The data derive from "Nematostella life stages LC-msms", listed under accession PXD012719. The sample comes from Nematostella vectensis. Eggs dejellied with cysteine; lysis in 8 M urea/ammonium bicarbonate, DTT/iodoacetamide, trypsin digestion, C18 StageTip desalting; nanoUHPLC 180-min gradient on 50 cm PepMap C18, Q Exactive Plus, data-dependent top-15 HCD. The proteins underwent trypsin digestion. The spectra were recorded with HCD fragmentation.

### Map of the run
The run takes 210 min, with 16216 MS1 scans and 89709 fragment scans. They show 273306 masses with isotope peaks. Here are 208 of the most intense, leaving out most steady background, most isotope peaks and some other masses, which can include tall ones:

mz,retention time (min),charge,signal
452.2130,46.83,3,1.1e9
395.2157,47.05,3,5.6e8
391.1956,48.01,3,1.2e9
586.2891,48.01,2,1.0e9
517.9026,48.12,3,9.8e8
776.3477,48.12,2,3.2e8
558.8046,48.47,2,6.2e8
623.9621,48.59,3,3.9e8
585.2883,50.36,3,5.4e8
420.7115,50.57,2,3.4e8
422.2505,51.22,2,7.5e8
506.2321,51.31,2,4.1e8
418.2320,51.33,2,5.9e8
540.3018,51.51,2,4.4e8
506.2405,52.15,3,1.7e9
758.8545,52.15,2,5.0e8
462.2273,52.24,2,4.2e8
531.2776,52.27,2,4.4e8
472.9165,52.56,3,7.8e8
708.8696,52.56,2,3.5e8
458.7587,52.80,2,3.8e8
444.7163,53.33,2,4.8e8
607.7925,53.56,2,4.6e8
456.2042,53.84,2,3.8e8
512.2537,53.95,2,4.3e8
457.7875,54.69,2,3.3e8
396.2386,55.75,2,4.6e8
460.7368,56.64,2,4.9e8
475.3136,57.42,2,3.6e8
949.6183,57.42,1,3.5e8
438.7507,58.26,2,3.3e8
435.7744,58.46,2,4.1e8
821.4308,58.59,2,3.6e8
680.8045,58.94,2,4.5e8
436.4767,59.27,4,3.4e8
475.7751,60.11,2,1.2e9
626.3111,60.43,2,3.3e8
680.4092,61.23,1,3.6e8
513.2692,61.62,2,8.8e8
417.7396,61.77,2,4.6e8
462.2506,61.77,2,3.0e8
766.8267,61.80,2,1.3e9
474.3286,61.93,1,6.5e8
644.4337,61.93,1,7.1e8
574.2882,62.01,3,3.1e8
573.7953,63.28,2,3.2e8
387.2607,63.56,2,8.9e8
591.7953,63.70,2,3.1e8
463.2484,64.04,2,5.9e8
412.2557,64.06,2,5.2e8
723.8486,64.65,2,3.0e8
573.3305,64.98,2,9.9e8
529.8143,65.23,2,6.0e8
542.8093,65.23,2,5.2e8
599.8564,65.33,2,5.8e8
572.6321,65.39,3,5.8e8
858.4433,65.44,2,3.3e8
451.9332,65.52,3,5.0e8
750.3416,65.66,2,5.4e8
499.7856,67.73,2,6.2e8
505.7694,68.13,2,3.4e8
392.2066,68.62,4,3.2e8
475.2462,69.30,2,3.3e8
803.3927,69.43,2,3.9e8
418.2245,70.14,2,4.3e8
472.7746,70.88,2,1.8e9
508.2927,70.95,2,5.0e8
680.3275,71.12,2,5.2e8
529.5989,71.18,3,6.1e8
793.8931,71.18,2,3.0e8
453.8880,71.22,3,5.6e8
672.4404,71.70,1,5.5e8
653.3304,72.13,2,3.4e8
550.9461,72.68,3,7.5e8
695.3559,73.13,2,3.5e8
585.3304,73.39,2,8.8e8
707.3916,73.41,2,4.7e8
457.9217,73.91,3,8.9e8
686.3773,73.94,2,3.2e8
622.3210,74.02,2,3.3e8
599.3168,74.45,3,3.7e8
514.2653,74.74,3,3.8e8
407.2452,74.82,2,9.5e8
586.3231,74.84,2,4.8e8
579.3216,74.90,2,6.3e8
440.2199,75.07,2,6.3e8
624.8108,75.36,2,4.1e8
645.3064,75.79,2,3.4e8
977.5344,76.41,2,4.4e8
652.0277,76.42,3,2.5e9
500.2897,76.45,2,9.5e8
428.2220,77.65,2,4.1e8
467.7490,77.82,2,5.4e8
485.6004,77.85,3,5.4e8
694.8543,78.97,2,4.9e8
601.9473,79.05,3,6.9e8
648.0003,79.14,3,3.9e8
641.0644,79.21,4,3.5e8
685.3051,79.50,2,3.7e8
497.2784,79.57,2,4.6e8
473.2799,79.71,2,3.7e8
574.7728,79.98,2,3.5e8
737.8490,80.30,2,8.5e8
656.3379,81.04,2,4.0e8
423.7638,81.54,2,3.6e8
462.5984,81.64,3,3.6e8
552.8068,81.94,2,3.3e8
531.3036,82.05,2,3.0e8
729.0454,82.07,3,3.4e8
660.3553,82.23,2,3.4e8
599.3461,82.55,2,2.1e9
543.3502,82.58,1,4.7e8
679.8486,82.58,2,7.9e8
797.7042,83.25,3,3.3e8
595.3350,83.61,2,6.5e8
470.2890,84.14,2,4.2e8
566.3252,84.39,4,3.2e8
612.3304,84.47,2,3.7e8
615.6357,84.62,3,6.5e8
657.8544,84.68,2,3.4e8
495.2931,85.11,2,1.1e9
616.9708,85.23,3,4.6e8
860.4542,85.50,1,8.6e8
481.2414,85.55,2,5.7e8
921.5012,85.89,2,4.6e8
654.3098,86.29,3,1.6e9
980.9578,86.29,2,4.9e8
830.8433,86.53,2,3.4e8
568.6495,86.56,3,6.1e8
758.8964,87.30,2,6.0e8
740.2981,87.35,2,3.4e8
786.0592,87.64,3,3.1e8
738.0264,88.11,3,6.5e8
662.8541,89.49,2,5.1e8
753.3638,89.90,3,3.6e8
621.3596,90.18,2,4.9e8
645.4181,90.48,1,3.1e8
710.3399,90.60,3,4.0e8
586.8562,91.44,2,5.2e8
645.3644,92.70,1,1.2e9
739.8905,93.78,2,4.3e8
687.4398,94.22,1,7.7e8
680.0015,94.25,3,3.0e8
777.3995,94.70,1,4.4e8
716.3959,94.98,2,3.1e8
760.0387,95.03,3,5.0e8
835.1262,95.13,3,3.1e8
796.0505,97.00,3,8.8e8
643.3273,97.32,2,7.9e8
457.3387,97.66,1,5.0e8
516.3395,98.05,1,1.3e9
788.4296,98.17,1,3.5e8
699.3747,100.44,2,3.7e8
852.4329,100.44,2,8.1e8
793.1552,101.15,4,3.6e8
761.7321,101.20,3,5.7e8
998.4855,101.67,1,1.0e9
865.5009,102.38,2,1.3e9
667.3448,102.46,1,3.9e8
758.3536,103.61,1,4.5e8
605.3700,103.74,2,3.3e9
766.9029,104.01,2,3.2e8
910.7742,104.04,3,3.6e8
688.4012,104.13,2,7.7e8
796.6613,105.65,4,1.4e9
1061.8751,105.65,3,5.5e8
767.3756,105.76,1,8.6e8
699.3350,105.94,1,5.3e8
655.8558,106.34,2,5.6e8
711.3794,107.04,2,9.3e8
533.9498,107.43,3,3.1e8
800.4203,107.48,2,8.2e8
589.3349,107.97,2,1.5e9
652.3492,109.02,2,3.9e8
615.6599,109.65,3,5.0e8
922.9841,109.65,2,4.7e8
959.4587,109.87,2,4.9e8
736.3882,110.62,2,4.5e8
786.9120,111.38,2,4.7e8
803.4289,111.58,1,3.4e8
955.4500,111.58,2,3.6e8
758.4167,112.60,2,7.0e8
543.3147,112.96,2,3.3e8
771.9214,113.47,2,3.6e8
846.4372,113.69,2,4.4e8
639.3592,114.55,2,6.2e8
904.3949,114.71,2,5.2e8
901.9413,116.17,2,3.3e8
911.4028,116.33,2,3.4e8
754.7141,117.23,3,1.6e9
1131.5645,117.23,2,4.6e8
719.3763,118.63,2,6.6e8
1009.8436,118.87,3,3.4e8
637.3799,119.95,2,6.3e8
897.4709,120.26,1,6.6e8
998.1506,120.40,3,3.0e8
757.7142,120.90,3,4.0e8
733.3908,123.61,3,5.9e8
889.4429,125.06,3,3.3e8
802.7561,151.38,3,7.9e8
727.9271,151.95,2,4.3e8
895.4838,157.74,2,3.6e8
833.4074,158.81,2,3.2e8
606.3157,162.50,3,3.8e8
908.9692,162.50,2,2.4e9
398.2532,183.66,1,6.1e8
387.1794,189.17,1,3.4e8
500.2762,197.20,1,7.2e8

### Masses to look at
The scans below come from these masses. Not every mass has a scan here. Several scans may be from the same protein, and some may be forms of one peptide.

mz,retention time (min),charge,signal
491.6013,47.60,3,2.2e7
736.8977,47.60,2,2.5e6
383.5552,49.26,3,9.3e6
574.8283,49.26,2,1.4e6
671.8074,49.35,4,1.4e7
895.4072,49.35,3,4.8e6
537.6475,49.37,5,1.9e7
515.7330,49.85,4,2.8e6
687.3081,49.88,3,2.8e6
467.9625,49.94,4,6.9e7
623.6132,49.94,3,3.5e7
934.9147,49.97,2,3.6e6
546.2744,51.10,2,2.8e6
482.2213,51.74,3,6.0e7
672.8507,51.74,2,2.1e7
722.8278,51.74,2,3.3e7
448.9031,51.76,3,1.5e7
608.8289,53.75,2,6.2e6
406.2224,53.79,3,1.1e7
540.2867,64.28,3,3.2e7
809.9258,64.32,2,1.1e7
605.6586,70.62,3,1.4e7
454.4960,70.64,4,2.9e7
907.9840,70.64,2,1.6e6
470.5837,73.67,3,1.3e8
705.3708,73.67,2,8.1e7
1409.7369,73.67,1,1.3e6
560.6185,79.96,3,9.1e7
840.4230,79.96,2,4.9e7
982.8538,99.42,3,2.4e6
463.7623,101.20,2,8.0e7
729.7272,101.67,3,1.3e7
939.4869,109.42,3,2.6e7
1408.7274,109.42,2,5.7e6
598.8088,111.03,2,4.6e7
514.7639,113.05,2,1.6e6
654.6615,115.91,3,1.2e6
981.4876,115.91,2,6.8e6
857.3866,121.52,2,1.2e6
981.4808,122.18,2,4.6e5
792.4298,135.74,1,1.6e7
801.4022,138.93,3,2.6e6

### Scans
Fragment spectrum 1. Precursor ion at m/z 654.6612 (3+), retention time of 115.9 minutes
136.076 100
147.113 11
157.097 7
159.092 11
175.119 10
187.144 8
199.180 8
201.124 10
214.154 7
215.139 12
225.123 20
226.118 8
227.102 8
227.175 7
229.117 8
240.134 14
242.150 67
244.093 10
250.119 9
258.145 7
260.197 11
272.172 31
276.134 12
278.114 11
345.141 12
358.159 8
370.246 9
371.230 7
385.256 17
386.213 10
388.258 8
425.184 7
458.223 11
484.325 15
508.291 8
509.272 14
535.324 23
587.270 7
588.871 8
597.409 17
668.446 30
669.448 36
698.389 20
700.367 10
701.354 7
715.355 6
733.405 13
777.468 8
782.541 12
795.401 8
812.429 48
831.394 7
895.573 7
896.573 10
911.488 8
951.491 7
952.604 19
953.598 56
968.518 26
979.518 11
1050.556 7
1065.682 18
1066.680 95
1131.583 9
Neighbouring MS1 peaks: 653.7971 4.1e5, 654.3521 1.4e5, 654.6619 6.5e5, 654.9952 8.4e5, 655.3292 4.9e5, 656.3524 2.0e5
Sequence: ITQDLEMYGVNYFQIK (0.99)
From: FERM domain-containing protein (NEMVEDRAFT_v1g247943, A7SXF9)
Peak identities:
ion	m/z
imm Y	136.076
y1	147.113
a2	187.144
b2	215.139
y2	260.197
int(TQD)	345.141
int(DLE)	358.159
y3-H2O	370.246
y3-NH3	371.230
y3	388.258
int(NYF)	425.184
b4	458.223
y4	535.324
y5	698.389
y6-NH3	795.401
y6	812.429
b7	831.394
y8-NH3	951.491
y8	968.518
y9	1131.583

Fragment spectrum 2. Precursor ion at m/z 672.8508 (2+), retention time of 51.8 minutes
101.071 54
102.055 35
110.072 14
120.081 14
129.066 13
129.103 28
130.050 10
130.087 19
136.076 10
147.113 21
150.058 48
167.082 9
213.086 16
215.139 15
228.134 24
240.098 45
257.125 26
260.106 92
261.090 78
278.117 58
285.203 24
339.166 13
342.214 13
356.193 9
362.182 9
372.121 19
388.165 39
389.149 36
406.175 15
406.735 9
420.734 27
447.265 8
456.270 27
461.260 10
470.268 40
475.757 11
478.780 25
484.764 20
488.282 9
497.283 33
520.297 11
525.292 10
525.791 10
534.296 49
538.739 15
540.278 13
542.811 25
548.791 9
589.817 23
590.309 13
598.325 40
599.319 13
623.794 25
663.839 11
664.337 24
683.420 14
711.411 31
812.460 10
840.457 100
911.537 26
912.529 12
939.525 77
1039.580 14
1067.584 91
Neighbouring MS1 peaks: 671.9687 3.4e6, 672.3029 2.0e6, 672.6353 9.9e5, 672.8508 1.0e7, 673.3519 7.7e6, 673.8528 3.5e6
Sequence: RKPDTIEVQQM (0.99)
From: FERM domain-containing protein (NEMVEDRAFT_v1g247943, A7SXF9)
Peak identities:
ion	m/z
imm Q	101.071
imm E	102.055
y1	150.058
int(PD)	213.086
int(TI)	215.139
int(VQ)	228.134
int(QQ)	257.125
y2-H2O	260.106
y2-NH3	261.090
y2	278.117
b2	285.203
int(VQQ)	356.193
y3-H2O	388.165
y3-NH3	389.149
y3	406.175
b7++	420.734
b8-H2O++	461.260
b8++	470.268
b4	497.283
b9-H2O++	525.292
b9-H2O++ isotope	525.791
b9++	534.296
b10-NH3++	589.817
b5	598.325
parent-H2O++	663.839
parent-NH3++	664.337
a6	683.420
b6	711.411
a7	812.460
b7	840.457
b8	939.525
b9	1067.584

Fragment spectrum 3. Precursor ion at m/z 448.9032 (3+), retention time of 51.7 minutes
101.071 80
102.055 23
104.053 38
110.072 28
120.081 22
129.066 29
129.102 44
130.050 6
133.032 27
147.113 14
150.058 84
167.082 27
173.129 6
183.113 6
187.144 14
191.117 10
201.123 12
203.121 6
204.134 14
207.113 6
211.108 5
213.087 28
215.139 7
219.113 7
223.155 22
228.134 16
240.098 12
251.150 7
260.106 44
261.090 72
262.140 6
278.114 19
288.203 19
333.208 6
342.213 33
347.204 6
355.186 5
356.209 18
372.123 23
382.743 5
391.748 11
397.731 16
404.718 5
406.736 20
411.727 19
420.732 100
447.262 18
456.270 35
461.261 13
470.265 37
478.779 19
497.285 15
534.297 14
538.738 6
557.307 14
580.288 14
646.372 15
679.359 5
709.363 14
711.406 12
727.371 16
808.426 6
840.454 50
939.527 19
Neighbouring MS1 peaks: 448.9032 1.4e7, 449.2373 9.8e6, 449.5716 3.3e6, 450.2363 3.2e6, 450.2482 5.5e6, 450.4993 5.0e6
Same neutral mass as scan 2, at another charge and at about the same time. The peaks in common include that scan's b6, b7, b7++, b8, b8++, b9++, y1 and y2.
Sequence: RKPDTIEVQQM (0.99)
From: FERM domain-containing protein (NEMVEDRAFT_v1g247943, A7SXF9)
Peak identities:
ion	m/z
imm Q	101.071
imm E	102.055
imm M	104.053
y1	150.058
y2-H2O	260.106
y2-NH3	261.090
y2	278.114
b6-H2O++	347.204
b6++	356.209
b7-H2O++	411.727
b7++	420.732
b8-H2O++	461.261
b8++	470.265
b4	497.285
b9++	534.297
b6	711.406
b7	840.454
b8	939.527

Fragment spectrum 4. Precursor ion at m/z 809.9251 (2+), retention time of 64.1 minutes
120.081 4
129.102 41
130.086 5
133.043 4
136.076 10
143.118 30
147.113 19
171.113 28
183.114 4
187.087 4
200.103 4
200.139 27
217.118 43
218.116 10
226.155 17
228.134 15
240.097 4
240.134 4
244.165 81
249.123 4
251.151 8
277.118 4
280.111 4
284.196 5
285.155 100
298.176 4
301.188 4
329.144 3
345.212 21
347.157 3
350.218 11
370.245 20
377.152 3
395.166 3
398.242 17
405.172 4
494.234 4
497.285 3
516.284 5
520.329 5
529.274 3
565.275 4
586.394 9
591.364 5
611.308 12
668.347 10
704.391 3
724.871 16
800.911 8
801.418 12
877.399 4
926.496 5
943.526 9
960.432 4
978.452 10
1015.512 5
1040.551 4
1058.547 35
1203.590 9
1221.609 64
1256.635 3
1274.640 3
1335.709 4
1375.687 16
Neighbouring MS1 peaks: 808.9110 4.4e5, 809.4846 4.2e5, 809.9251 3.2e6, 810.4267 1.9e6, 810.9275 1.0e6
Sequence: GLNIYDQNDKLTPK (0.99)
From: FERM domain-containing protein (NEMVEDRAFT_v1g247943, A7SXF9)
Peak identities:
ion	m/z
y1-H2O	129.102
y1-NH3	130.086
imm Y	136.076
a2	143.118
y1	147.113
b2	171.113
int(LN-CO)	200.139
y2-H2O	226.155
int(LN)	228.134
y2	244.165
b3	285.155
y3	345.212
a4	370.245
b4	398.242
y5	586.394
y10++	611.308
y12++	724.871
parent-H2O++	800.911
parent-NH3++	801.418
y8-NH3	926.496
y8	943.526
y9	1058.547
y10-H2O	1203.590
y10	1221.609
b11-H2O	1256.635
b11	1274.640
b12	1375.687

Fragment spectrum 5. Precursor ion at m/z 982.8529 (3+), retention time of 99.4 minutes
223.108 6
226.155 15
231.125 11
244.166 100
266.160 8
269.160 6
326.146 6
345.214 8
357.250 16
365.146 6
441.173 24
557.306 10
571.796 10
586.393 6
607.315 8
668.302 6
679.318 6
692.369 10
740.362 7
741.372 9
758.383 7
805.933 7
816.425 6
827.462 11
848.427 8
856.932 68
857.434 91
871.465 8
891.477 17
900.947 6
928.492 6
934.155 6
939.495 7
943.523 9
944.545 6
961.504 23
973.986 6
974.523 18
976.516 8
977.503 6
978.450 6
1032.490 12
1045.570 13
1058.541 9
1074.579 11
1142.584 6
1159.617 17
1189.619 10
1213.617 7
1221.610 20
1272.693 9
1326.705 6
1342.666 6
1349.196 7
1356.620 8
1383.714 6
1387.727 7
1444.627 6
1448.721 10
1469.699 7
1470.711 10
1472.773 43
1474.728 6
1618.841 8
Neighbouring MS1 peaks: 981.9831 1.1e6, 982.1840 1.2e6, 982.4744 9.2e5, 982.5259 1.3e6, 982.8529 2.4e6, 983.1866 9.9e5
Sequence: KHTDLYLGVDALGLNIYDQNDKLTPK as its M+2 isotope (0.99)
From: FERM domain-containing protein (NEMVEDRAFT_v1g247943, A7SXF9)
Peak identities:
ion	m/z
y2-H2O	226.155
y2	244.166
b2	266.160
y3	345.214
b10++	571.796
y5	586.393
b11++	607.315
b13++	692.369
b6	758.383
b15++	805.933
b7	871.465
b8	928.492
y8	943.523
parent-NH3+++	976.516
y9	1058.541
b10	1142.584
b11	1213.617
y10	1221.610
b12	1326.705
b24-NH3++	1342.666
b13	1383.714
y12	1448.721
parent++	1472.773
y14	1618.841

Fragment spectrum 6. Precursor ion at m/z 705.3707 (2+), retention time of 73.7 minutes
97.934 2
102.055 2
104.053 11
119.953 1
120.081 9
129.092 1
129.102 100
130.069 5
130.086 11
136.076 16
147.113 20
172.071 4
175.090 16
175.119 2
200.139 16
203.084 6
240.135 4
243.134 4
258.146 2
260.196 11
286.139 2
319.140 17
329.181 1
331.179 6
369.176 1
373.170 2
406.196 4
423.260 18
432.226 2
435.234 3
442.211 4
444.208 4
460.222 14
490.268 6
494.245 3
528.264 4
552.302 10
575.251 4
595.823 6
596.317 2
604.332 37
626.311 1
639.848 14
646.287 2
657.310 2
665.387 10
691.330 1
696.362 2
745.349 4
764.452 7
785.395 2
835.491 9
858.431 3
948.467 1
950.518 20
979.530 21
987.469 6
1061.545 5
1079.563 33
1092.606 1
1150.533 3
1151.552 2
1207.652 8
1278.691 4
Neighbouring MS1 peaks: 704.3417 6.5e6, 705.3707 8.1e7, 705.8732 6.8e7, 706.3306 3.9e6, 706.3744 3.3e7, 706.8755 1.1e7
Sequence: MAKEDAVIEYLK (0.99)
From: FERM domain-containing protein (NEMVEDRAFT_v1g247943, A7SXF9)
Peak identities:
ion	m/z
imm E	102.055
imm M	104.053
y1-H2O	129.102
y1-NH3	130.086
imm Y	136.076
y1	147.113
a2	175.090
int(AK)	200.139
b2	203.084
int(KE-H2O)	240.135
int(IE)	243.134
int(KE)	258.146
y2	260.196
int(DAV)	286.139
int(AKE)	329.181
b3	331.179
int(KED)	373.170
int(IEY)	406.196
y3	423.260
a4	432.226
b4-H2O	442.211
int(AKED)	444.208
b4	460.222
b9++	494.245
y4	552.302
b5	575.251
y10-NH3++	595.823
y10++	604.332
y11++	639.848
b6	646.287
y5	665.387
parent-H2O++	696.362
b7	745.349
y6	764.452
y7	835.491
b8	858.431
y8	950.518
y9-H2O	1061.545
y9	1079.563
b10	1150.533
y10	1207.652
y11	1278.691

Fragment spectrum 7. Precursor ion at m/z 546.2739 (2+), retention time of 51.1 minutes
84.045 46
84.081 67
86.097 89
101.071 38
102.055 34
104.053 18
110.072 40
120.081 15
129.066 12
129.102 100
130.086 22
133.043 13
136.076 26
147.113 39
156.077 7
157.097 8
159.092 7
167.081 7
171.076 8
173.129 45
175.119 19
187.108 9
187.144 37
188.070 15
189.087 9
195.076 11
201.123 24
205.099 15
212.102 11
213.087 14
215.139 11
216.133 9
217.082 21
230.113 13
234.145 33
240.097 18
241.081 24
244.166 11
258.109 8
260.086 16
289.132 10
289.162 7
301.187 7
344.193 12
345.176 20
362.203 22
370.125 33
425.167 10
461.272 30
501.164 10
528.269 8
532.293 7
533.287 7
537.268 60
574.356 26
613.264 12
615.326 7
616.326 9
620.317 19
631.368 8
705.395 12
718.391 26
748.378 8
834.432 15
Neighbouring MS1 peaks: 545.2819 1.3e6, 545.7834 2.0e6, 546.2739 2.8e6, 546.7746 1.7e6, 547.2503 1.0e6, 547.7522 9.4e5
Sequence: QEEMLVQSK (0.99)
From: FERM domain-containing protein (NEMVEDRAFT_v1g247943, A7SXF9)
Peak identities:
ion	m/z
imm E-H2O	84.045
imm K-NH3	84.081
imm L/I	86.097
a1	101.071
imm E	102.055
imm M	104.053
y1-H2O	129.102
y1-NH3	130.086
y1	147.113
y2-H2O	216.133
a2	230.113
y2	234.145
b2-H2O	240.097
b2-NH3	241.081
b2	258.109
y3-H2O	344.193
y3-NH3	345.176
y3	362.203
b3-NH3	370.125
y4	461.272
b4-NH3	501.164
parent-H2O++	537.268
y5	574.356
b5-H2O	613.264
y6	705.395
y7	834.432

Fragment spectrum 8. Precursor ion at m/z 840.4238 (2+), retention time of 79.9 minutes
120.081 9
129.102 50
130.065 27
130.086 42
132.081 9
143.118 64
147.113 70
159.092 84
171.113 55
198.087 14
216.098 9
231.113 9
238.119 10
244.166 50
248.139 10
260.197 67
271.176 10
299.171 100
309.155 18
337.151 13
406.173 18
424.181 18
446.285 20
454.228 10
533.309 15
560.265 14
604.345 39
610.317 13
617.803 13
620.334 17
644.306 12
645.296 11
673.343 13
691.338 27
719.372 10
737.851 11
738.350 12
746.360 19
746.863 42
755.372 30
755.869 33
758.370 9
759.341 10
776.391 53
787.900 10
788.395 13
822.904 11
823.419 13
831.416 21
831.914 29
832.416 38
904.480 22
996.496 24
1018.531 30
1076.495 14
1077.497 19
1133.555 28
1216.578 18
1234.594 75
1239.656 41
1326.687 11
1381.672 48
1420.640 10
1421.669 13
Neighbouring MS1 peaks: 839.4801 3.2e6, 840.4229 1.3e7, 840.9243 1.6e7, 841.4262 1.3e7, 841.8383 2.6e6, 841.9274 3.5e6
Sequence: GLQFTDNKGDASWLK (0.99)
From: FERM domain-containing protein (NEMVEDRAFT_v1g247943, A7SXF9)
Peak identities:
ion	m/z
imm F	120.081
y1-H2O	129.102
y1-NH3	130.086
a2	143.118
y1	147.113
imm W	159.092
b2	171.113
y2	260.197
a3	271.176
b3	299.171
y4	533.309
y5	604.345
y11++	617.803
b6-H2O	644.306
b6-NH3	645.296
y12++	691.338
y6	719.372
y13-H2O++	746.360
y13-NH3++	746.863
y13++	755.372
y13++ isotope	755.869
b7-NH3	759.341
y7	776.391
parent-H2O++	831.416
parent-NH3++	831.914
parent-NH3++ isotope	832.416
y8	904.480
y9	1018.531
b10	1076.495
b10 isotope	1077.497
y10	1133.555
y12	1381.672
b13	1420.640

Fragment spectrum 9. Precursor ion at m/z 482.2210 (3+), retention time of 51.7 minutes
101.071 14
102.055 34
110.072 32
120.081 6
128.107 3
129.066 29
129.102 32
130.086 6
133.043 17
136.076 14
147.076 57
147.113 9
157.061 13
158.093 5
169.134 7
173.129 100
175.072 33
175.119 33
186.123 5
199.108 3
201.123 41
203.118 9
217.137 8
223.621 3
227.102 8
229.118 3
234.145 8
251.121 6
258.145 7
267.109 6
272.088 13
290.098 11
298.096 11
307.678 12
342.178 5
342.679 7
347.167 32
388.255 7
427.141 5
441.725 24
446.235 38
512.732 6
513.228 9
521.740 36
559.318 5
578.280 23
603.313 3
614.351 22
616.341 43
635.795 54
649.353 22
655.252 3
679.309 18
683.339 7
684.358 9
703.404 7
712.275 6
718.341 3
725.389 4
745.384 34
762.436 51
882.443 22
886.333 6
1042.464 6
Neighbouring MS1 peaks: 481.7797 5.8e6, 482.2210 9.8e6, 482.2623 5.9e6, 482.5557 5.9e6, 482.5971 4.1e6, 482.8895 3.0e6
Sequence: SSDLC(+57.02)HEGIVGDR (0.99)
From: FERM domain-containing protein (NEMVEDRAFT_v1g247943, A7SXF9)
Peak identities:
ion	m/z
imm E	102.055
imm H	110.072
imm C(cam)	133.043
a2	147.076
b2-H2O	157.061
y1-NH3	158.093
b2	175.072
y1	175.119
int(DL-CO)	201.123
y4++	223.621
int(DL)	229.118
int(HE)	267.109
b3-H2O	272.088
b3	290.098
int(C(+57.02)H)	298.096
y3	347.167
int(C(+57.02)HE)	427.141
y8++	441.725
y4	446.235
y9-H2O++	512.732
y9-NH3++	513.228
y9++	521.740
y5	559.318
y10++	578.280
y6	616.341
y11++	635.795
y12++	679.309
y7	745.384
y8	882.443
b8	886.333
y9	1042.464

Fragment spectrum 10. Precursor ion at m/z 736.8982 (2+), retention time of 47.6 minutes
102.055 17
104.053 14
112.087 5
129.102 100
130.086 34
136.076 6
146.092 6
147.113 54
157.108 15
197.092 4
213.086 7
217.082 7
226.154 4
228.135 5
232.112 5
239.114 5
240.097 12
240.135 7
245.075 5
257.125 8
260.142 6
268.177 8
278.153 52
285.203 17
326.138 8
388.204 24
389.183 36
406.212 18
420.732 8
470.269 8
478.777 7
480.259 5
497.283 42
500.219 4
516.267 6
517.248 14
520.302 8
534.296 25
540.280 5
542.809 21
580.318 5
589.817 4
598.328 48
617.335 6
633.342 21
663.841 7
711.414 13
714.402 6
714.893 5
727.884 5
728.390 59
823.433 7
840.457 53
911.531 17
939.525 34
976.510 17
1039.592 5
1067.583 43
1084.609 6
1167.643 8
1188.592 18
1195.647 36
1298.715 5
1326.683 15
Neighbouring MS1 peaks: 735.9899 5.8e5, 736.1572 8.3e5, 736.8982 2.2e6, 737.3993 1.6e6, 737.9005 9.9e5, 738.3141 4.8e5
Compared with scan 3, this peptide measures about 128.09 Da heavier. The peaks in common include scan 3's b4, b6, b7, b7++, b8, b8++ and b9++. Moved by the same mass: scan 3's y1 to 278.153 (y2 here), y2 to 406.212 (y3 here).
Sequence: RKPDTIEVQQMK (0.99)
From: FERM domain-containing protein (NEMVEDRAFT_v1g247943, A7SXF9)
Peak identities:
ion	m/z
imm E	102.055
imm M	104.053
imm R-NH3	112.087
y1-H2O	129.102
y1-NH3	130.086
y1	147.113
int(PD)	213.086
int(DT)	217.082
int(KP)	226.154
int(VQ)	228.135
int(QQ)	257.125
y2-H2O	260.142
b2-NH3	268.177
y2	278.153
b2	285.203
y3-H2O	388.204
y3-NH3	389.183
y3	406.212
b7++	420.732
b8++	470.269
b4-NH3	480.259
b4	497.283
y4-NH3	517.248
b9++	534.296
b5-H2O	580.318
b10-NH3++	589.817
b5	598.328
y5	633.342
b11++	663.841
b6	711.414
parent-NH3++	728.390
b7-NH3	823.433
b7	840.457
a8	911.531
b8	939.525
y8	976.510
a9	1039.592
b9	1067.583
a10	1167.643
y10	1188.592
b10	1195.647
b11	1326.683

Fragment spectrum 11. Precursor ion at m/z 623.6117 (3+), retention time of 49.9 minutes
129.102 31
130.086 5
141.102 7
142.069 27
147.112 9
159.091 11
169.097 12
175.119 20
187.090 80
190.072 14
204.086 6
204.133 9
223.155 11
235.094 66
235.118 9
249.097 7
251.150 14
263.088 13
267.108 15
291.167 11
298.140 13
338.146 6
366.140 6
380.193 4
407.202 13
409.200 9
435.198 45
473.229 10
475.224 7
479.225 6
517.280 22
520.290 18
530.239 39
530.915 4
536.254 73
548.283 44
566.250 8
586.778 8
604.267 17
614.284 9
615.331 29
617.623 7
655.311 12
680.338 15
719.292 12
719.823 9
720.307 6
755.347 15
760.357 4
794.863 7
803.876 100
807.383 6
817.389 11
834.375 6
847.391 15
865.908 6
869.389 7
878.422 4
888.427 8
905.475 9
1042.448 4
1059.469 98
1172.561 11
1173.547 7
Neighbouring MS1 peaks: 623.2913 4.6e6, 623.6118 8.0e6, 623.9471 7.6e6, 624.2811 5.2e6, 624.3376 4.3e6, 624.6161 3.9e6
Sequence: MMPAEHIPDKDEQGDR (0.99)
From: FERM domain-containing protein (NEMVEDRAFT_v1g247943, A7SXF9)
Peak identities:
ion	m/z
int(PA-CO)	141.102
int(PA)	169.097
y1	175.119
int(HI-CO)	223.155
a2	235.094
int(EH-H2O)	249.097
int(HI)	251.150
b2	263.088
int(EH)	267.108
int(PAE)	298.140
int(AEH)	338.146
int(EHI)	380.193
int(PAEH)	435.198
y4	475.224
y9++	530.239
y14+++	536.254
int(PAEHI)	548.283
y10++	586.778
y5	604.267
y11++	655.311
y6	719.292
y12++	719.823
y13++	755.347
y14-H2O++	794.863
y14++	803.876
y7	847.391
y15++	869.389
y9-NH3	1042.448
y9	1059.469
y10	1172.561

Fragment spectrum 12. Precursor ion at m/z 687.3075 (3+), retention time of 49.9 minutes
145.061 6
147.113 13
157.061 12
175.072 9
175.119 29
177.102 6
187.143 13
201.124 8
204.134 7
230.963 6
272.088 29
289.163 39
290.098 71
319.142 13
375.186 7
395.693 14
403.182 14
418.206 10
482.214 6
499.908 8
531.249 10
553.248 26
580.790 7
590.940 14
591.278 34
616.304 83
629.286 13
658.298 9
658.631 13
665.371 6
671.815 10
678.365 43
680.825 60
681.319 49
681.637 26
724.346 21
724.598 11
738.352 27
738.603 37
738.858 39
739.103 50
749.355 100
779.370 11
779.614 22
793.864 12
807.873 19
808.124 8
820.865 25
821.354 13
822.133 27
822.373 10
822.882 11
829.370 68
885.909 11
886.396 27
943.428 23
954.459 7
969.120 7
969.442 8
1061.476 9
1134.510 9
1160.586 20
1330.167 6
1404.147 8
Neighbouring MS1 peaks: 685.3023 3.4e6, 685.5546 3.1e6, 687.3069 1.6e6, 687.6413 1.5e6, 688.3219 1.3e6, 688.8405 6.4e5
Against scan 9, this peptide measures about 615.26 Da heavier. Shared peaks include scan 9's b2, b3 and y1. Moved by the same mass, divided by the ion's charge: that scan's y4++ to 531.249 (y9++ here), y8++ to 749.355 (y13++ here), y9++ to 829.370 (y14++ here), y10++ to 885.909 (y15++ here), y11++ to 943.428 (y16++ here).
Sequence: SSDLC(+57.02)HEGIVGDRSEENR (0.99)
From: FERM domain-containing protein (NEMVEDRAFT_v1g247943, A7SXF9)
Peak identities:
ion	m/z
b2-H2O	157.061
b2	175.072
y1	175.119
b3-H2O	272.088
y2	289.163
b3	290.098
a4	375.186
y6++	395.693
b4	403.182
y3	418.206
y9++	531.249
y15+++	590.940
y11++	616.304
y16+++	629.286
y17+++	658.298
y17+++ isotope	658.631
y12-H2O++	671.815
y12++	680.825
parent-NH3+++	681.637
y13++	749.355
y14-NH3++	820.865
y14++	829.370
y15++	885.909
y16++	943.428

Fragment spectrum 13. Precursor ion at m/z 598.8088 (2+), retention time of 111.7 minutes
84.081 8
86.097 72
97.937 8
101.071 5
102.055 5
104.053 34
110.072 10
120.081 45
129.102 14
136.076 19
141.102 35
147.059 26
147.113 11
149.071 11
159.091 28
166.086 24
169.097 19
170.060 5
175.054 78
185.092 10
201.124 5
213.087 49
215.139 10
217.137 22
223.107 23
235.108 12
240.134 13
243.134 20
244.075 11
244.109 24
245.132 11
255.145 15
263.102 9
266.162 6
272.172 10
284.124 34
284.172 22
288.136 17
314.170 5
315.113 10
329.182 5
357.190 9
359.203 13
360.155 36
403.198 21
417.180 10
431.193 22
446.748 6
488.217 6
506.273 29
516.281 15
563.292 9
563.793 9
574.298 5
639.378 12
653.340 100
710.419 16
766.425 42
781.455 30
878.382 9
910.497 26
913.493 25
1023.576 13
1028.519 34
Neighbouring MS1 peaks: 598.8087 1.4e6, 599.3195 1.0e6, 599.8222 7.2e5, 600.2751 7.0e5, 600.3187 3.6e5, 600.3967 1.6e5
Sequence: APDFIFFSPR (0.99)
From: FERM domain-containing protein (NEMVEDRAFT_v1g247943, A7SXF9)
Peak identities:
ion	m/z
imm L/I	86.097
imm F	120.081
a2	141.102
b2	169.097
y2-NH3	255.145
y2	272.172
b3	284.124
y3	359.203
int(PDF)	360.155
a4	403.198
b4	431.193
y4	506.273
y9++	563.292
y9++ isotope	563.793
y5	653.340
y6	766.425
y7	913.493
y8	1028.519

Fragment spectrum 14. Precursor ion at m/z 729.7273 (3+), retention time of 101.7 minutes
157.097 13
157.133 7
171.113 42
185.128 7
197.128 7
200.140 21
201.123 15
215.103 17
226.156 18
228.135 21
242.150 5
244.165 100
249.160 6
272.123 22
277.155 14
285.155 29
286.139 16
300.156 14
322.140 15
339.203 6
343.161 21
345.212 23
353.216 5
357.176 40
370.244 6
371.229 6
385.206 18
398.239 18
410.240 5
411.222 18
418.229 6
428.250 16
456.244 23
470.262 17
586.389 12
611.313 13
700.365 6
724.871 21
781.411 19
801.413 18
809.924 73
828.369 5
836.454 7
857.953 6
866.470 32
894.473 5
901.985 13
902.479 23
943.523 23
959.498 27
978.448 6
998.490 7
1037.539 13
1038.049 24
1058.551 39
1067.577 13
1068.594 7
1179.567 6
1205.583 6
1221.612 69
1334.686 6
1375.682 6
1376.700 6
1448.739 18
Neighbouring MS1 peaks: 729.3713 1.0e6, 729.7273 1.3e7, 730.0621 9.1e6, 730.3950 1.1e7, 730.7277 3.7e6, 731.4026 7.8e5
Against scan 4, the neutral mass is about 568.32 Da heavier. The peaks in common include that scan's y2, y3, y5, y8, y9, y10, y10++ and y12++.
Sequence: LGVDALGLNIYDQNDKLTPK (0.99)
From: FERM domain-containing protein (NEMVEDRAFT_v1g247943, A7SXF9)
Peak identities:
ion	m/z
int(GV)	157.097
int(AL-CO)	157.133
b2	171.113
int(AL)	185.128
int(LN-CO)	200.140
int(VD)	215.103
y2-H2O	226.156
int(LN)	228.135
int(ALG)	242.150
y2	244.165
int(IY-CO)	249.160
int(GVD)	272.123
int(IY)	277.155
int(GLN)	285.155
int(VDA)	286.139
int(DAL)	300.156
int(GVDA)	343.161
y3	345.212
int(DALG)	357.176
b4	385.206
int(LGLN)	398.239
a5	428.250
b5	456.244
y5	586.389
y10++	611.313
y12++	724.871
y13++	781.411
y14-NH3++	801.413
y14++	809.924
b9-NH3	836.454
y15-NH3++	857.953
y15++	866.470
y16++	901.985
y16++ isotope	902.479
y8	943.523
y17++	959.498
y19++	1037.539
y19++ isotope	1038.049
y9	1058.551
y10	1221.612
y11	1334.686
y12	1448.739

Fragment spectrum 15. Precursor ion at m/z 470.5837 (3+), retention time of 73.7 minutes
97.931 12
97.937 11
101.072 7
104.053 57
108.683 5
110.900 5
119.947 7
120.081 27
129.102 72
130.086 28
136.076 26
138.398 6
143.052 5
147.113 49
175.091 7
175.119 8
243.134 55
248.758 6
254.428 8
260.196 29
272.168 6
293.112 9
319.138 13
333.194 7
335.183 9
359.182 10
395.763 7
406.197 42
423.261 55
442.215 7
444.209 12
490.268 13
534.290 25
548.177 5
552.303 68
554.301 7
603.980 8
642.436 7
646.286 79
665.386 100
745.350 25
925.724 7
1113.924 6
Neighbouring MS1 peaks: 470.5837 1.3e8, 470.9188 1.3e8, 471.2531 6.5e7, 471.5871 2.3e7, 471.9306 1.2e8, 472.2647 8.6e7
The same neutral mass as scan 6, in a different charge state and at about the same time. Shared peaks include that scan's b6, b7, y1, y2, y3, y4 and y5.
Sequence: MAKEDAVIEYLK (0.99)
From: FERM domain-containing protein (NEMVEDRAFT_v1g247943, A7SXF9)
Peak identities:
ion	m/z
imm M	104.053
y1-H2O	129.102
y1-NH3	130.086
imm Y	136.076
y1	147.113
a2	175.091
int(IE)	243.134
y2	260.196
int(EY)	293.112
y5++	333.194
int(IEY)	406.197
y3	423.261
b4-H2O	442.215
int(AKED)	444.209
y4-H2O	534.290
y4	552.303
b6	646.286
y5	665.386
b7	745.350

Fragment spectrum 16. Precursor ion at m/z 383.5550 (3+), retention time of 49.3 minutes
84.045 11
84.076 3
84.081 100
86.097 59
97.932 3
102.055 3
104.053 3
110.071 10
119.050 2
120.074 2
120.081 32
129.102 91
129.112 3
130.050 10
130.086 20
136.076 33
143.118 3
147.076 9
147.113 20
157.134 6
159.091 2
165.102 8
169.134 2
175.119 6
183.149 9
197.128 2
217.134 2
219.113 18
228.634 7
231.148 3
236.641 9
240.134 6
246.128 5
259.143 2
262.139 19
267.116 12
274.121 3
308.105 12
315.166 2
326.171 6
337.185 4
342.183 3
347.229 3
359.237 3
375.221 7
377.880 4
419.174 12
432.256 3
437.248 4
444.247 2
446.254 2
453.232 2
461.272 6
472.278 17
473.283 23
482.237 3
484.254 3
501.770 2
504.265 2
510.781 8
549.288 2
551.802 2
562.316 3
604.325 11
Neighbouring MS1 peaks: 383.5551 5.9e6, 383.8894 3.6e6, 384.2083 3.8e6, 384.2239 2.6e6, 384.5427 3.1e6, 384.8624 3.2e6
Sequence: KFC(+57.02)IKPIDK (0.99)
From: FERM domain-containing protein (NEMVEDRAFT_v1g247943, A7SXF9)
Peak identities:
ion	m/z
imm K-NH3	84.081
imm L/I	86.097
imm F	120.081
y1-H2O	129.102
y1-NH3	130.086
y1	147.113
y4++	236.641
b2-NH3	259.143
y2	262.139
int(PID)	326.171
y3	375.221
parent-NH3+++	377.880
b3-NH3	419.174
y7++	437.248
y4	472.278
b8++	501.770
y8++	510.781
b4	549.288

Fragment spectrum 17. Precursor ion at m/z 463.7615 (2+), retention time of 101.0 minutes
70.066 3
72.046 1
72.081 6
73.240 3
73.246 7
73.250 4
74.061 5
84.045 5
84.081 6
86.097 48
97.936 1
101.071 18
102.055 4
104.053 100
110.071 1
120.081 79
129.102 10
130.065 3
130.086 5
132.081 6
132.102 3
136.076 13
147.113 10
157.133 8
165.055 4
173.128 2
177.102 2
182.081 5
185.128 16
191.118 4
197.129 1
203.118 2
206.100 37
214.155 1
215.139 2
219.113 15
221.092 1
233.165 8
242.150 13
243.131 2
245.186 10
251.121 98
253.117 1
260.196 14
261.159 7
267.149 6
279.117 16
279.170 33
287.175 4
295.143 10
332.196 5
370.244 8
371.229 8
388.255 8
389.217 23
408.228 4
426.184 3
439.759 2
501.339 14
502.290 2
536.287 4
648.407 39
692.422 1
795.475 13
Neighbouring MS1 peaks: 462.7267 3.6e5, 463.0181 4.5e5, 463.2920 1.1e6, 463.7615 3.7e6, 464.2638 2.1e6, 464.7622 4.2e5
Sequence: MFFLQIK (0.99)
From: FERM domain-containing protein (NEMVEDRAFT_v1g247943, A7SXF9)
Peak identities:
ion	m/z
imm Q-NH3	84.045
imm K-NH3	84.081
imm L/I	86.097
imm Q	101.071
imm M	104.053
imm F	120.081
y1-H2O	129.102
y1-NH3	130.086
y1	147.113
int(LQ-CO)	214.155
int(FL-CO)	233.165
int(LQ)	242.150
a2	251.121
y2	260.196
int(FL)	261.159
int(FF-CO)	267.149
b2	279.117
int(FF)	295.143
y3-H2O	370.244
y3-NH3	371.229
y3	388.255
int(FLQ)	389.217
int(FFL)	408.228
b3	426.184
y4	501.339
int(FFLQ)	536.287
y5	648.407
y6	795.475

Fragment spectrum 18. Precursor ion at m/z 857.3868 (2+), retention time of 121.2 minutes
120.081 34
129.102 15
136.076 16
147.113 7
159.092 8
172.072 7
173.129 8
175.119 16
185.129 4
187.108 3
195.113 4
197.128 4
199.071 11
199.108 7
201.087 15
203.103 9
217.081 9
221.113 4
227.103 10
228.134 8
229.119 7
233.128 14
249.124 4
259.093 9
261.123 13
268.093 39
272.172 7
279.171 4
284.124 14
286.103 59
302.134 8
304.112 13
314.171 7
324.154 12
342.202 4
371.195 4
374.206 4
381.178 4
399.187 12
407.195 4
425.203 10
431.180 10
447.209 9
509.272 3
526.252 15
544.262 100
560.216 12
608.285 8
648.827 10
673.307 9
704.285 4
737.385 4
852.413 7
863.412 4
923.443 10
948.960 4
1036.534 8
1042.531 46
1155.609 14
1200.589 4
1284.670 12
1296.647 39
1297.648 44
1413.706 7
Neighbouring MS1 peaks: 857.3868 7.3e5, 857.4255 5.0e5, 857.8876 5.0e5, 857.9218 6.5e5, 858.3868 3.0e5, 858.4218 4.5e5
Sequence: EAIFTSDVFC(+57.02)PPETT (0.99)
From: FERM domain-containing protein (NEMVEDRAFT_v1g247943, A7SXF9)
Peak identities:
ion	m/z
imm F	120.081
b2	201.087
y2-H2O	203.103
y2	221.113
int(SDV-H2O)	284.124
int(TSD-H2O)	286.103
int(SDV)	302.134
int(TSD)	304.112
b3	314.171
int(PPE)	324.154
int(PPET)	425.203
y4	447.209
y5-H2O	526.252
y5	544.262
y6	704.285
b8	863.412

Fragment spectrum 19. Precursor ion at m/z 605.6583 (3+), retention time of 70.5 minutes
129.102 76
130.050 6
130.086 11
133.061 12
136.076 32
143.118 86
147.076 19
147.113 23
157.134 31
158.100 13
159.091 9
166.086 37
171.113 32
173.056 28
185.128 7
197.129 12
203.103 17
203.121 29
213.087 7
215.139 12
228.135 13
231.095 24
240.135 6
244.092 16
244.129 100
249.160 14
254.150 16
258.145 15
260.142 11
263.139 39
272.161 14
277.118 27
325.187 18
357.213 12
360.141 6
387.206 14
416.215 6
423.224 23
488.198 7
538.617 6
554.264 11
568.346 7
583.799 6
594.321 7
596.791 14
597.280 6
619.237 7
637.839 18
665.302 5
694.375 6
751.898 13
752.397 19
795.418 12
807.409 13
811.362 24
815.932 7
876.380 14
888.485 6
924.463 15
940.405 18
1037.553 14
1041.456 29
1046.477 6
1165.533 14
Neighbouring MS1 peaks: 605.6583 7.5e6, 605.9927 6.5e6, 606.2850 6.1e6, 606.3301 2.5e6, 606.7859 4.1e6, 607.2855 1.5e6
Sequence: ALQDLSADLAAARDEKK (0.90)
From: FERM domain-containing protein (NEMVEDRAFT_v1g247943, A7SXF9)
Peak identities:
ion	m/z
y1-H2O	129.102
y1-NH3	130.086
y1	147.113
a2	157.134
b2	185.128
y4++	260.142
y11++	594.321
y12++	637.839
y13++	694.375
y14++	751.898
y14++ isotope	752.397
y15-NH3++	807.409
y15++	815.932
y8	888.485

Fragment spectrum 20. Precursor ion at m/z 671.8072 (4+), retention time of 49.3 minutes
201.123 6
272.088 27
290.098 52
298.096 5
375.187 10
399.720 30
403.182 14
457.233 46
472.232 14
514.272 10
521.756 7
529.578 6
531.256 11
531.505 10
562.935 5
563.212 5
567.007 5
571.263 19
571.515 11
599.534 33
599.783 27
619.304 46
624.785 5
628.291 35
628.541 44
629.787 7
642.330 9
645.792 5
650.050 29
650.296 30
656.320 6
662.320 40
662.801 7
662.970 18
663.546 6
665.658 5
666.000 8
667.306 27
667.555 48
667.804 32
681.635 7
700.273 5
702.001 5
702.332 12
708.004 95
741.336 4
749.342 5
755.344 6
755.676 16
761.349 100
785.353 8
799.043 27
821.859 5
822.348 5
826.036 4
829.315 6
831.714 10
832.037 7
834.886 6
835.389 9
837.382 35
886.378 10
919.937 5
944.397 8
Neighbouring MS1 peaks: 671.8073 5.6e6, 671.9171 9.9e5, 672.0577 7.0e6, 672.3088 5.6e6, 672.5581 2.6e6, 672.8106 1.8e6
Compared with scan 12, this peptide measures about 624.30 Da heavier. Shared peaks include that scan's b3 and b4. Shifted by that mass, divided by the ion's charge: that scan's y15+++ to 799.043 (y20+++ here).
Sequence: SSDLC(+57.02)HEGIVGDRSEEN(+0.98)RQPQNR (0.98)
From: FERM domain-containing protein (NEMVEDRAFT_v1g247943, A7SXF9)
Peak identities:
ion	m/z
b3-H2O	272.088
b3	290.098
int(C(+57.02)H)	298.096
a4	375.187
y6++	399.720
b4	403.182
y7++	457.233
y11+++	472.232
y4	514.272
y8++	521.756
y13+++	529.578
b5	563.212
y20++++	599.534
y20++++ isotope	599.783
y16+++	619.304
y21++++	628.291
y21++++ isotope	628.541
y10++	629.787
y5	642.330
y22++++	650.050
y22++++ isotope	650.296
y17+++	662.320
parent-H2O++++	667.306
parent-NH3++++	667.555
parent-NH3++++ isotope	667.804
b18+++	681.635
b6	700.273
y18+++	708.004
y19+++	761.349
y13-NH3++	785.353
y20+++	799.043
b15++	821.859
b7	829.315
y14-NH3++	834.886
y14-NH3++ isotope	835.389
b16++	886.378
y16-NH3++	919.937

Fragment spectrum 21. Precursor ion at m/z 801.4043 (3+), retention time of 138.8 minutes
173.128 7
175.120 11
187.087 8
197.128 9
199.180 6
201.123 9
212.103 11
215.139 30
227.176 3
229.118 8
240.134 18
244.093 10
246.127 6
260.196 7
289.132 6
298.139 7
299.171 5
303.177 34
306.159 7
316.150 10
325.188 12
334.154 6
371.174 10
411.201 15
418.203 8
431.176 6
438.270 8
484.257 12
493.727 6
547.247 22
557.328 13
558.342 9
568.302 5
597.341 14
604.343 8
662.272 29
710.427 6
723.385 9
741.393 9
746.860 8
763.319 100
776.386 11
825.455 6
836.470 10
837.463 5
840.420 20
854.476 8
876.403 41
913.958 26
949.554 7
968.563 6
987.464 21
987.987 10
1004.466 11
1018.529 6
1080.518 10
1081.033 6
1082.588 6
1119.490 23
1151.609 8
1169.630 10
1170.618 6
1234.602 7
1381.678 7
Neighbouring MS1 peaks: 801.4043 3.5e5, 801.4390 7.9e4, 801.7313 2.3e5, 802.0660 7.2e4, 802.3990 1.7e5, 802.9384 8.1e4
Against scan 8, this peptide measures about 722.36 Da heavier. Recurring here: that scan's y2, y5, y7, y9 and y12.
Sequence: EIWFFGLQFTDNKGDASWLK (0.90)
From: FERM domain-containing protein (NEMVEDRAFT_v1g247943, A7SXF9)
Peak identities:
ion	m/z
a2	215.139
y2	260.196
b3-H2O	411.201
y5	604.343
y13-NH3++	746.860
y7	776.386
y15++	840.420
y16++	913.958
y9	1018.529
y18++	1080.518
y11	1234.602
y12	1381.678
Looks chimeric with: EKPLC(+57.02)ILIDSLDQLTDEDGAR (3+), giving y1 175.120, y3 303.177, y4 418.203, y5 547.247, y6 662.272, b6 741.393, y7 763.319, b7 854.476, y8 876.403, y9 1004.466, b9 1082.588, y10 1119.490

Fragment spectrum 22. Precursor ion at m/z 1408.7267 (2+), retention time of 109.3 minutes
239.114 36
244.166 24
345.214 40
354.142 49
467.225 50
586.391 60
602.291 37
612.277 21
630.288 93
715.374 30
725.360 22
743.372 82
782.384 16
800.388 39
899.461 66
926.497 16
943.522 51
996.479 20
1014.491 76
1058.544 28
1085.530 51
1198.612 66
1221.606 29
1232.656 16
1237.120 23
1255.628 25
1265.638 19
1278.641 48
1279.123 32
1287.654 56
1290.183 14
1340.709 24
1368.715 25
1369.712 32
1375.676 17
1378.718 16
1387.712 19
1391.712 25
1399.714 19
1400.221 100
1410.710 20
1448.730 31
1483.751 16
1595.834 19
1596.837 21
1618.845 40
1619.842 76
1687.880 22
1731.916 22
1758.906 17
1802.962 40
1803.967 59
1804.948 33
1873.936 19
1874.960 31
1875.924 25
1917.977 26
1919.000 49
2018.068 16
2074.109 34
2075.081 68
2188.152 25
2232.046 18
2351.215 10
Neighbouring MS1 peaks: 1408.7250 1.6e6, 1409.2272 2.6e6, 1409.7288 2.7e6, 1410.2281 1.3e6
Against scan 14, this peptide measures about 629.28 Da heavier. Shared peaks include that scan's y2, y3, y5, y8, y9, y10 and y12. Moved by the same mass: scan 14's b2 to 800.388 (b7 here), b4 to 1014.491 (b9 here), b5 to 1085.530 (b10 here).
Sequence: HTDLYLGVDALGLNIYDQNDKLTPK (0.99)
From: FERM domain-containing protein (NEMVEDRAFT_v1g247943, A7SXF9)
Peak identities:
ion	m/z
b2	239.114
y2	244.166
y3	345.214
b3	354.142
b4	467.225
y5	586.391
a5	602.291
b5-H2O	612.277
b5	630.288
a6	715.374
b6-H2O	725.360
b6	743.372
b7-H2O	782.384
b7	800.388
b8	899.461
y8-NH3	926.497
y8	943.522
b9-H2O	996.479
b9	1014.491
y9	1058.544
b10	1085.530
b11	1198.612
y10	1221.606
b12	1255.628
b23-NH3++	1278.641
b13	1368.715
b13 isotope	1369.712
parent-H2O++	1399.714
parent-NH3++	1400.221
y12	1448.730
b15	1595.834
b15 isotope	1596.837
y14	1618.845
y14 isotope	1619.842
y15	1731.916
b16	1758.906
y16	1802.962
y16 isotope	1803.967
b17	1873.936
y17	1917.977

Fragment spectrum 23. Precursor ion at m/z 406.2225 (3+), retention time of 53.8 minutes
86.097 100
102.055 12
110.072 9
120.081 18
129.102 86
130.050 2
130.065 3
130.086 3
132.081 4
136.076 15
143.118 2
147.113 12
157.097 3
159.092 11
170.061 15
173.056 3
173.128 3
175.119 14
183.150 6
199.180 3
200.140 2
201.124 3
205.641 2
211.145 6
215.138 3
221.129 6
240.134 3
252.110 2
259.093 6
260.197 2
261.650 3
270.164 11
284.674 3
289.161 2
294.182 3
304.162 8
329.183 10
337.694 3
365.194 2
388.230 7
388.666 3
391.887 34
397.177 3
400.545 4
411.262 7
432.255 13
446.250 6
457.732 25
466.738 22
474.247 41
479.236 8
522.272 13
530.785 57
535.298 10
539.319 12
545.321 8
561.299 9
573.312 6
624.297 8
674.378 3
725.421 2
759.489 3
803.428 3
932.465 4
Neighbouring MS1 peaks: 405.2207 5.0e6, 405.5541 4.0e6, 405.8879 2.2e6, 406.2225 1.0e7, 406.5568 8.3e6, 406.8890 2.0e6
Sequence: (+43.01)-IKEELEKER (0.90)
From: FERM domain-containing protein (NEMVEDRAFT_v1g247943, A7SXF9)
Peak identities:
ion	m/z
imm L/I	86.097
imm E	102.055
a1	129.102
b1	157.097
y1	175.119
int(EE)	259.093
y2	304.162
y5-NH3++	329.183
y5++	337.694
parent-NH3+++	400.545
y3	432.255
y7-H2O++	457.732
y7++	466.738
y8-NH3++	522.272
y8++	530.785
y4	561.299
y5	674.378
y6	803.428
y7	932.465

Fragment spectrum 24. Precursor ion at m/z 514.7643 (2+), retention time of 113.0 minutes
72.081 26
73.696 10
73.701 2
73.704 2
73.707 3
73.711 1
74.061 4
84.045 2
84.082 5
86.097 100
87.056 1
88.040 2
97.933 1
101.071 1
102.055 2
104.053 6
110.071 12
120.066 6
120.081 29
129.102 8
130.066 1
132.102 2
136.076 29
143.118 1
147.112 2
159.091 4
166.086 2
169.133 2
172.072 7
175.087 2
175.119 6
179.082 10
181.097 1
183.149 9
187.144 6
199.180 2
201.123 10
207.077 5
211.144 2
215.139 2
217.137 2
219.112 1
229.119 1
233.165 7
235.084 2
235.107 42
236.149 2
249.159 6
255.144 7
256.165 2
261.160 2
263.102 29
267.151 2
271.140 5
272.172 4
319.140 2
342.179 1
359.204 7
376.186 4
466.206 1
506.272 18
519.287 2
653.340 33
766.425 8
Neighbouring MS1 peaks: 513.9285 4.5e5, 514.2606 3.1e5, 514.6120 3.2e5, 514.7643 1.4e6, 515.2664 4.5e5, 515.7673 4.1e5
Relative to scan 13, the neutral mass is about 168.09 Da lighter. Recurring here: scan 13's y2, y3, y4, y5 and y6. Moved by the same mass: that scan's b4 to 263.102 (b2 here).
Sequence: DFIFFSPR (0.99)
From: FERM domain-containing protein (NEMVEDRAFT_v1g247943, A7SXF9)
Peak identities:
ion	m/z
imm L/I	86.097
a1	88.040
imm F	120.081
y1	175.119
int(FI-CO)	233.165
a2	235.107
y2-NH3	255.144
int(FI)	261.160
b2	263.102
y2	272.172
y3-NH3	342.179
y3	359.204
b3	376.186
y4	506.272
y5	653.340
y6	766.425

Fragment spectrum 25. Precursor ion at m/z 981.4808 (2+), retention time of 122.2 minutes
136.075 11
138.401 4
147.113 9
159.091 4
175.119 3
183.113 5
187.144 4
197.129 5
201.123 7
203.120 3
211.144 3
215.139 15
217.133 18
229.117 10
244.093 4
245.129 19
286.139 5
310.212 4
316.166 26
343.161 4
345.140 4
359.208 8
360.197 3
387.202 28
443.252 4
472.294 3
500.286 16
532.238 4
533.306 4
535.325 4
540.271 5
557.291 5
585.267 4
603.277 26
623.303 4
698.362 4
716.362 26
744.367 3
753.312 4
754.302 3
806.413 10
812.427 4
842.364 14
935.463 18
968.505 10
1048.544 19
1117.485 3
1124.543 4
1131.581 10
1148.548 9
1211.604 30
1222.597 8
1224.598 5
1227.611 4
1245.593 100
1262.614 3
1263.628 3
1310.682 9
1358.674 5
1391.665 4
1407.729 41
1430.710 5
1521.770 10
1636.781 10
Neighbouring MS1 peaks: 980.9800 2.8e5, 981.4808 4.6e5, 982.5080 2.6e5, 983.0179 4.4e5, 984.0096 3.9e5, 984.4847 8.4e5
Same neutral mass as scan 1, in a different charge state, but 6 min later. Recurring here: scan 1's b2, y1, y4, y6 and y9.
Sequence: ITQDLEMYGVNYFQIK (0.90)
From: FERM domain-containing protein (NEMVEDRAFT_v1g247943, A7SXF9)
Peak identities:
ion	m/z
imm Y	136.075
y1	147.113
a2	187.144
b2-H2O	197.129
b2	215.139
int(TQD)	345.140
y4	535.325
y10-NH3++	623.303
y12-NH3++	744.367
y6	812.427
y9	1131.581
y10-NH3	1245.593
y10	1262.614
y10 isotope	1263.628
y11	1391.665
Looks chimeric with: TDPFAALPPSSMNLDAWK (2+), giving b5 532.238, b6 603.277, b7 716.362, y12 1358.674

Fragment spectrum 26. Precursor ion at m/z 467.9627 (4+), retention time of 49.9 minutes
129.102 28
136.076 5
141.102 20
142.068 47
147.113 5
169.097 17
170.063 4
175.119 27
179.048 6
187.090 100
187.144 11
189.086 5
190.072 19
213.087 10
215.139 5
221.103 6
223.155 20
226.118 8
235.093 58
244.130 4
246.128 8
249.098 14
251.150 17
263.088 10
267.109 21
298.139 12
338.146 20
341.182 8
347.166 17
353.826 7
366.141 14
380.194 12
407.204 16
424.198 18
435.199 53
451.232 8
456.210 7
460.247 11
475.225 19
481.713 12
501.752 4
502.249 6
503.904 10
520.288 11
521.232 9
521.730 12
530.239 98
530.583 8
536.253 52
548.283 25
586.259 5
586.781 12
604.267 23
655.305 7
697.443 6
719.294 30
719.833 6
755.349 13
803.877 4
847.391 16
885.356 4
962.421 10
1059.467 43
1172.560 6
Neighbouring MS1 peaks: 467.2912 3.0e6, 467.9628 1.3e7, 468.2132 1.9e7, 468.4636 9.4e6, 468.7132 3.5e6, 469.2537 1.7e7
Same neutral mass as scan 11, at another charge and at about the same time. Recurring here: that scan's y9++, y10, y10++, y11++, y12++, y13++, y14++ and y14+++.
Sequence: MMPAEHIPDKDEQGDR (0.99)
From: FERM domain-containing protein (NEMVEDRAFT_v1g247943, A7SXF9)
Peak identities:
ion	m/z
int(PA-CO)	141.102
int(PA)	169.097
y1	175.119
int(PD)	213.087
int(HI-CO)	223.155
a2	235.093
int(DK)	244.130
int(EH-H2O)	249.098
int(HI)	251.150
b2	263.088
int(EH)	267.109
int(PAE)	298.139
int(AEH)	338.146
int(PDK)	341.182
y3	347.166
y9+++	353.826
int(EHI)	380.194
y7++	424.198
y15++++	435.199
int(AEHI)	451.232
int(PDKD)	456.210
y4	475.225
y8++	481.713
y13+++	503.904
y9-H2O++	521.232
y9-NH3++	521.730
y9++	530.239
y14+++	536.253
int(PAEHI)	548.283
y5-H2O	586.259
y10++	586.781
y5	604.267
y11++	655.305
y6	719.294
y12++	719.833
y13++	755.349
y14++	803.877
y7	847.391
y8	962.421
y9	1059.467
y10	1172.560

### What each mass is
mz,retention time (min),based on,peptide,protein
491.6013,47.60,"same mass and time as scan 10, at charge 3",RKPDTIEVQQMK,FERM domain-containing protein (A7SXF9)
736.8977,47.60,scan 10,RKPDTIEVQQMK,FERM domain-containing protein (A7SXF9)
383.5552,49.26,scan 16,KFC(+57.02)IKPIDK,FERM domain-containing protein (A7SXF9)
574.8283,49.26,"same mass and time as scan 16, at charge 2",KFC(+57.02)IKPIDK,FERM domain-containing protein (A7SXF9)
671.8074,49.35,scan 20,SSDLC(+57.02)HEGIVGDRSEEN(+0.98)RQPQNR,FERM domain-containing protein (A7SXF9)
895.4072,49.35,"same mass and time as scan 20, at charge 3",SSDLC(+57.02)HEGIVGDRSEEN(+0.98)RQPQNR,FERM domain-containing protein (A7SXF9)
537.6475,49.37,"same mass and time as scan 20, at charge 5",SSDLC(+57.02)HEGIVGDRSEEN(+0.98)RQPQNR,FERM domain-containing protein (A7SXF9)
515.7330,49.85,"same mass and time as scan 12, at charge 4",SSDLC(+57.02)HEGIVGDRSEENR,FERM domain-containing protein (A7SXF9)
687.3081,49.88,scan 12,SSDLC(+57.02)HEGIVGDRSEENR,FERM domain-containing protein (A7SXF9)
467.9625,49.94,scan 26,MMPAEHIPDKDEQGDR,FERM domain-containing protein (A7SXF9)
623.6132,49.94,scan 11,MMPAEHIPDKDEQGDR,FERM domain-containing protein (A7SXF9)
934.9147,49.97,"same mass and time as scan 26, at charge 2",MMPAEHIPDKDEQGDR,FERM domain-containing protein (A7SXF9)
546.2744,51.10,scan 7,QEEMLVQSK,FERM domain-containing protein (A7SXF9)
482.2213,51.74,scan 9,SSDLC(+57.02)HEGIVGDR,FERM domain-containing protein (A7SXF9)
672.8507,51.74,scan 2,RKPDTIEVQQM,FERM domain-containing protein (A7SXF9)
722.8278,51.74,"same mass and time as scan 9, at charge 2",SSDLC(+57.02)HEGIVGDR,FERM domain-containing protein (A7SXF9)
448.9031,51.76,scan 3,RKPDTIEVQQM,FERM domain-containing protein (A7SXF9)
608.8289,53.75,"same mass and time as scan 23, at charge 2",(+43.01)-IKEELEKER,FERM domain-containing protein (A7SXF9)
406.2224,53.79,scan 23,(+43.01)-IKEELEKER,FERM domain-containing protein (A7SXF9)
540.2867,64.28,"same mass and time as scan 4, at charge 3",GLNIYDQNDKLTPK,FERM domain-containing protein (A7SXF9)
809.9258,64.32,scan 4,GLNIYDQNDKLTPK,FERM domain-containing protein (A7SXF9)
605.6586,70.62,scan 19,ALQDLSADLAAARDEKK,FERM domain-containing protein (A7SXF9)
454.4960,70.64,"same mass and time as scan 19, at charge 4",ALQDLSADLAAARDEKK,FERM domain-containing protein (A7SXF9)
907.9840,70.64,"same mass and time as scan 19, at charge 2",ALQDLSADLAAARDEKK,FERM domain-containing protein (A7SXF9)
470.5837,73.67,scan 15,MAKEDAVIEYLK,FERM domain-containing protein (A7SXF9)
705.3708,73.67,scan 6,MAKEDAVIEYLK,FERM domain-containing protein (A7SXF9)
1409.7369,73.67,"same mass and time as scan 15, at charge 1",MAKEDAVIEYLK,FERM domain-containing protein (A7SXF9)
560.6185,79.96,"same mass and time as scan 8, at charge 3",GLQFTDNKGDASWLK,FERM domain-containing protein (A7SXF9)
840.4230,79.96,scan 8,GLQFTDNKGDASWLK,FERM domain-containing protein (A7SXF9)
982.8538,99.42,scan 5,KHTDLYLGVDALGLNIYDQNDKLTPK as its M+2 isotope,FERM domain-containing protein (A7SXF9)
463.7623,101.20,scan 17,MFFLQIK,FERM domain-containing protein (A7SXF9)
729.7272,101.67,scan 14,LGVDALGLNIYDQNDKLTPK,FERM domain-containing protein (A7SXF9)
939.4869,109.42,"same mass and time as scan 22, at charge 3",HTDLYLGVDALGLNIYDQNDKLTPK,FERM domain-containing protein (A7SXF9)
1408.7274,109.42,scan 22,HTDLYLGVDALGLNIYDQNDKLTPK,FERM domain-containing protein (A7SXF9)
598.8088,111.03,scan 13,APDFIFFSPR,FERM domain-containing protein (A7SXF9)
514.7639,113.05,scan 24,DFIFFSPR,FERM domain-containing protein (A7SXF9)
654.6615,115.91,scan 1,ITQDLEMYGVNYFQIK,FERM domain-containing protein (A7SXF9)
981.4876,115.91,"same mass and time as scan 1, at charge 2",ITQDLEMYGVNYFQIK,FERM domain-containing protein (A7SXF9)
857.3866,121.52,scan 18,EAIFTSDVFC(+57.02)PPETT,FERM domain-containing protein (A7SXF9)
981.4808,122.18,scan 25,ITQDLEMYGVNYFQIK,FERM domain-containing protein (A7SXF9)
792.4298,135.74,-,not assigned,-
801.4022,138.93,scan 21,EIWFFGLQFTDNKGDASWLK,FERM domain-containing protein (A7SXF9)

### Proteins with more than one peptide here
- Scans 1, 2, 3, 4, 5, 6, 7, 8, 9, 10, 11, 12, 13, 14, 15, 16, 17, 18, 19, 20, 21, 22, 23, 24, 25 and 26: 22 peptides of FERM domain-containing protein (NEMVEDRAFT_v1g247943, A7SXF9). These scans cover residues 45-64, 105-126, 184-211, 214-239, 256-264, 266-275, 297-308, 366-374, 475-522 and 525-541 of its 581 residues.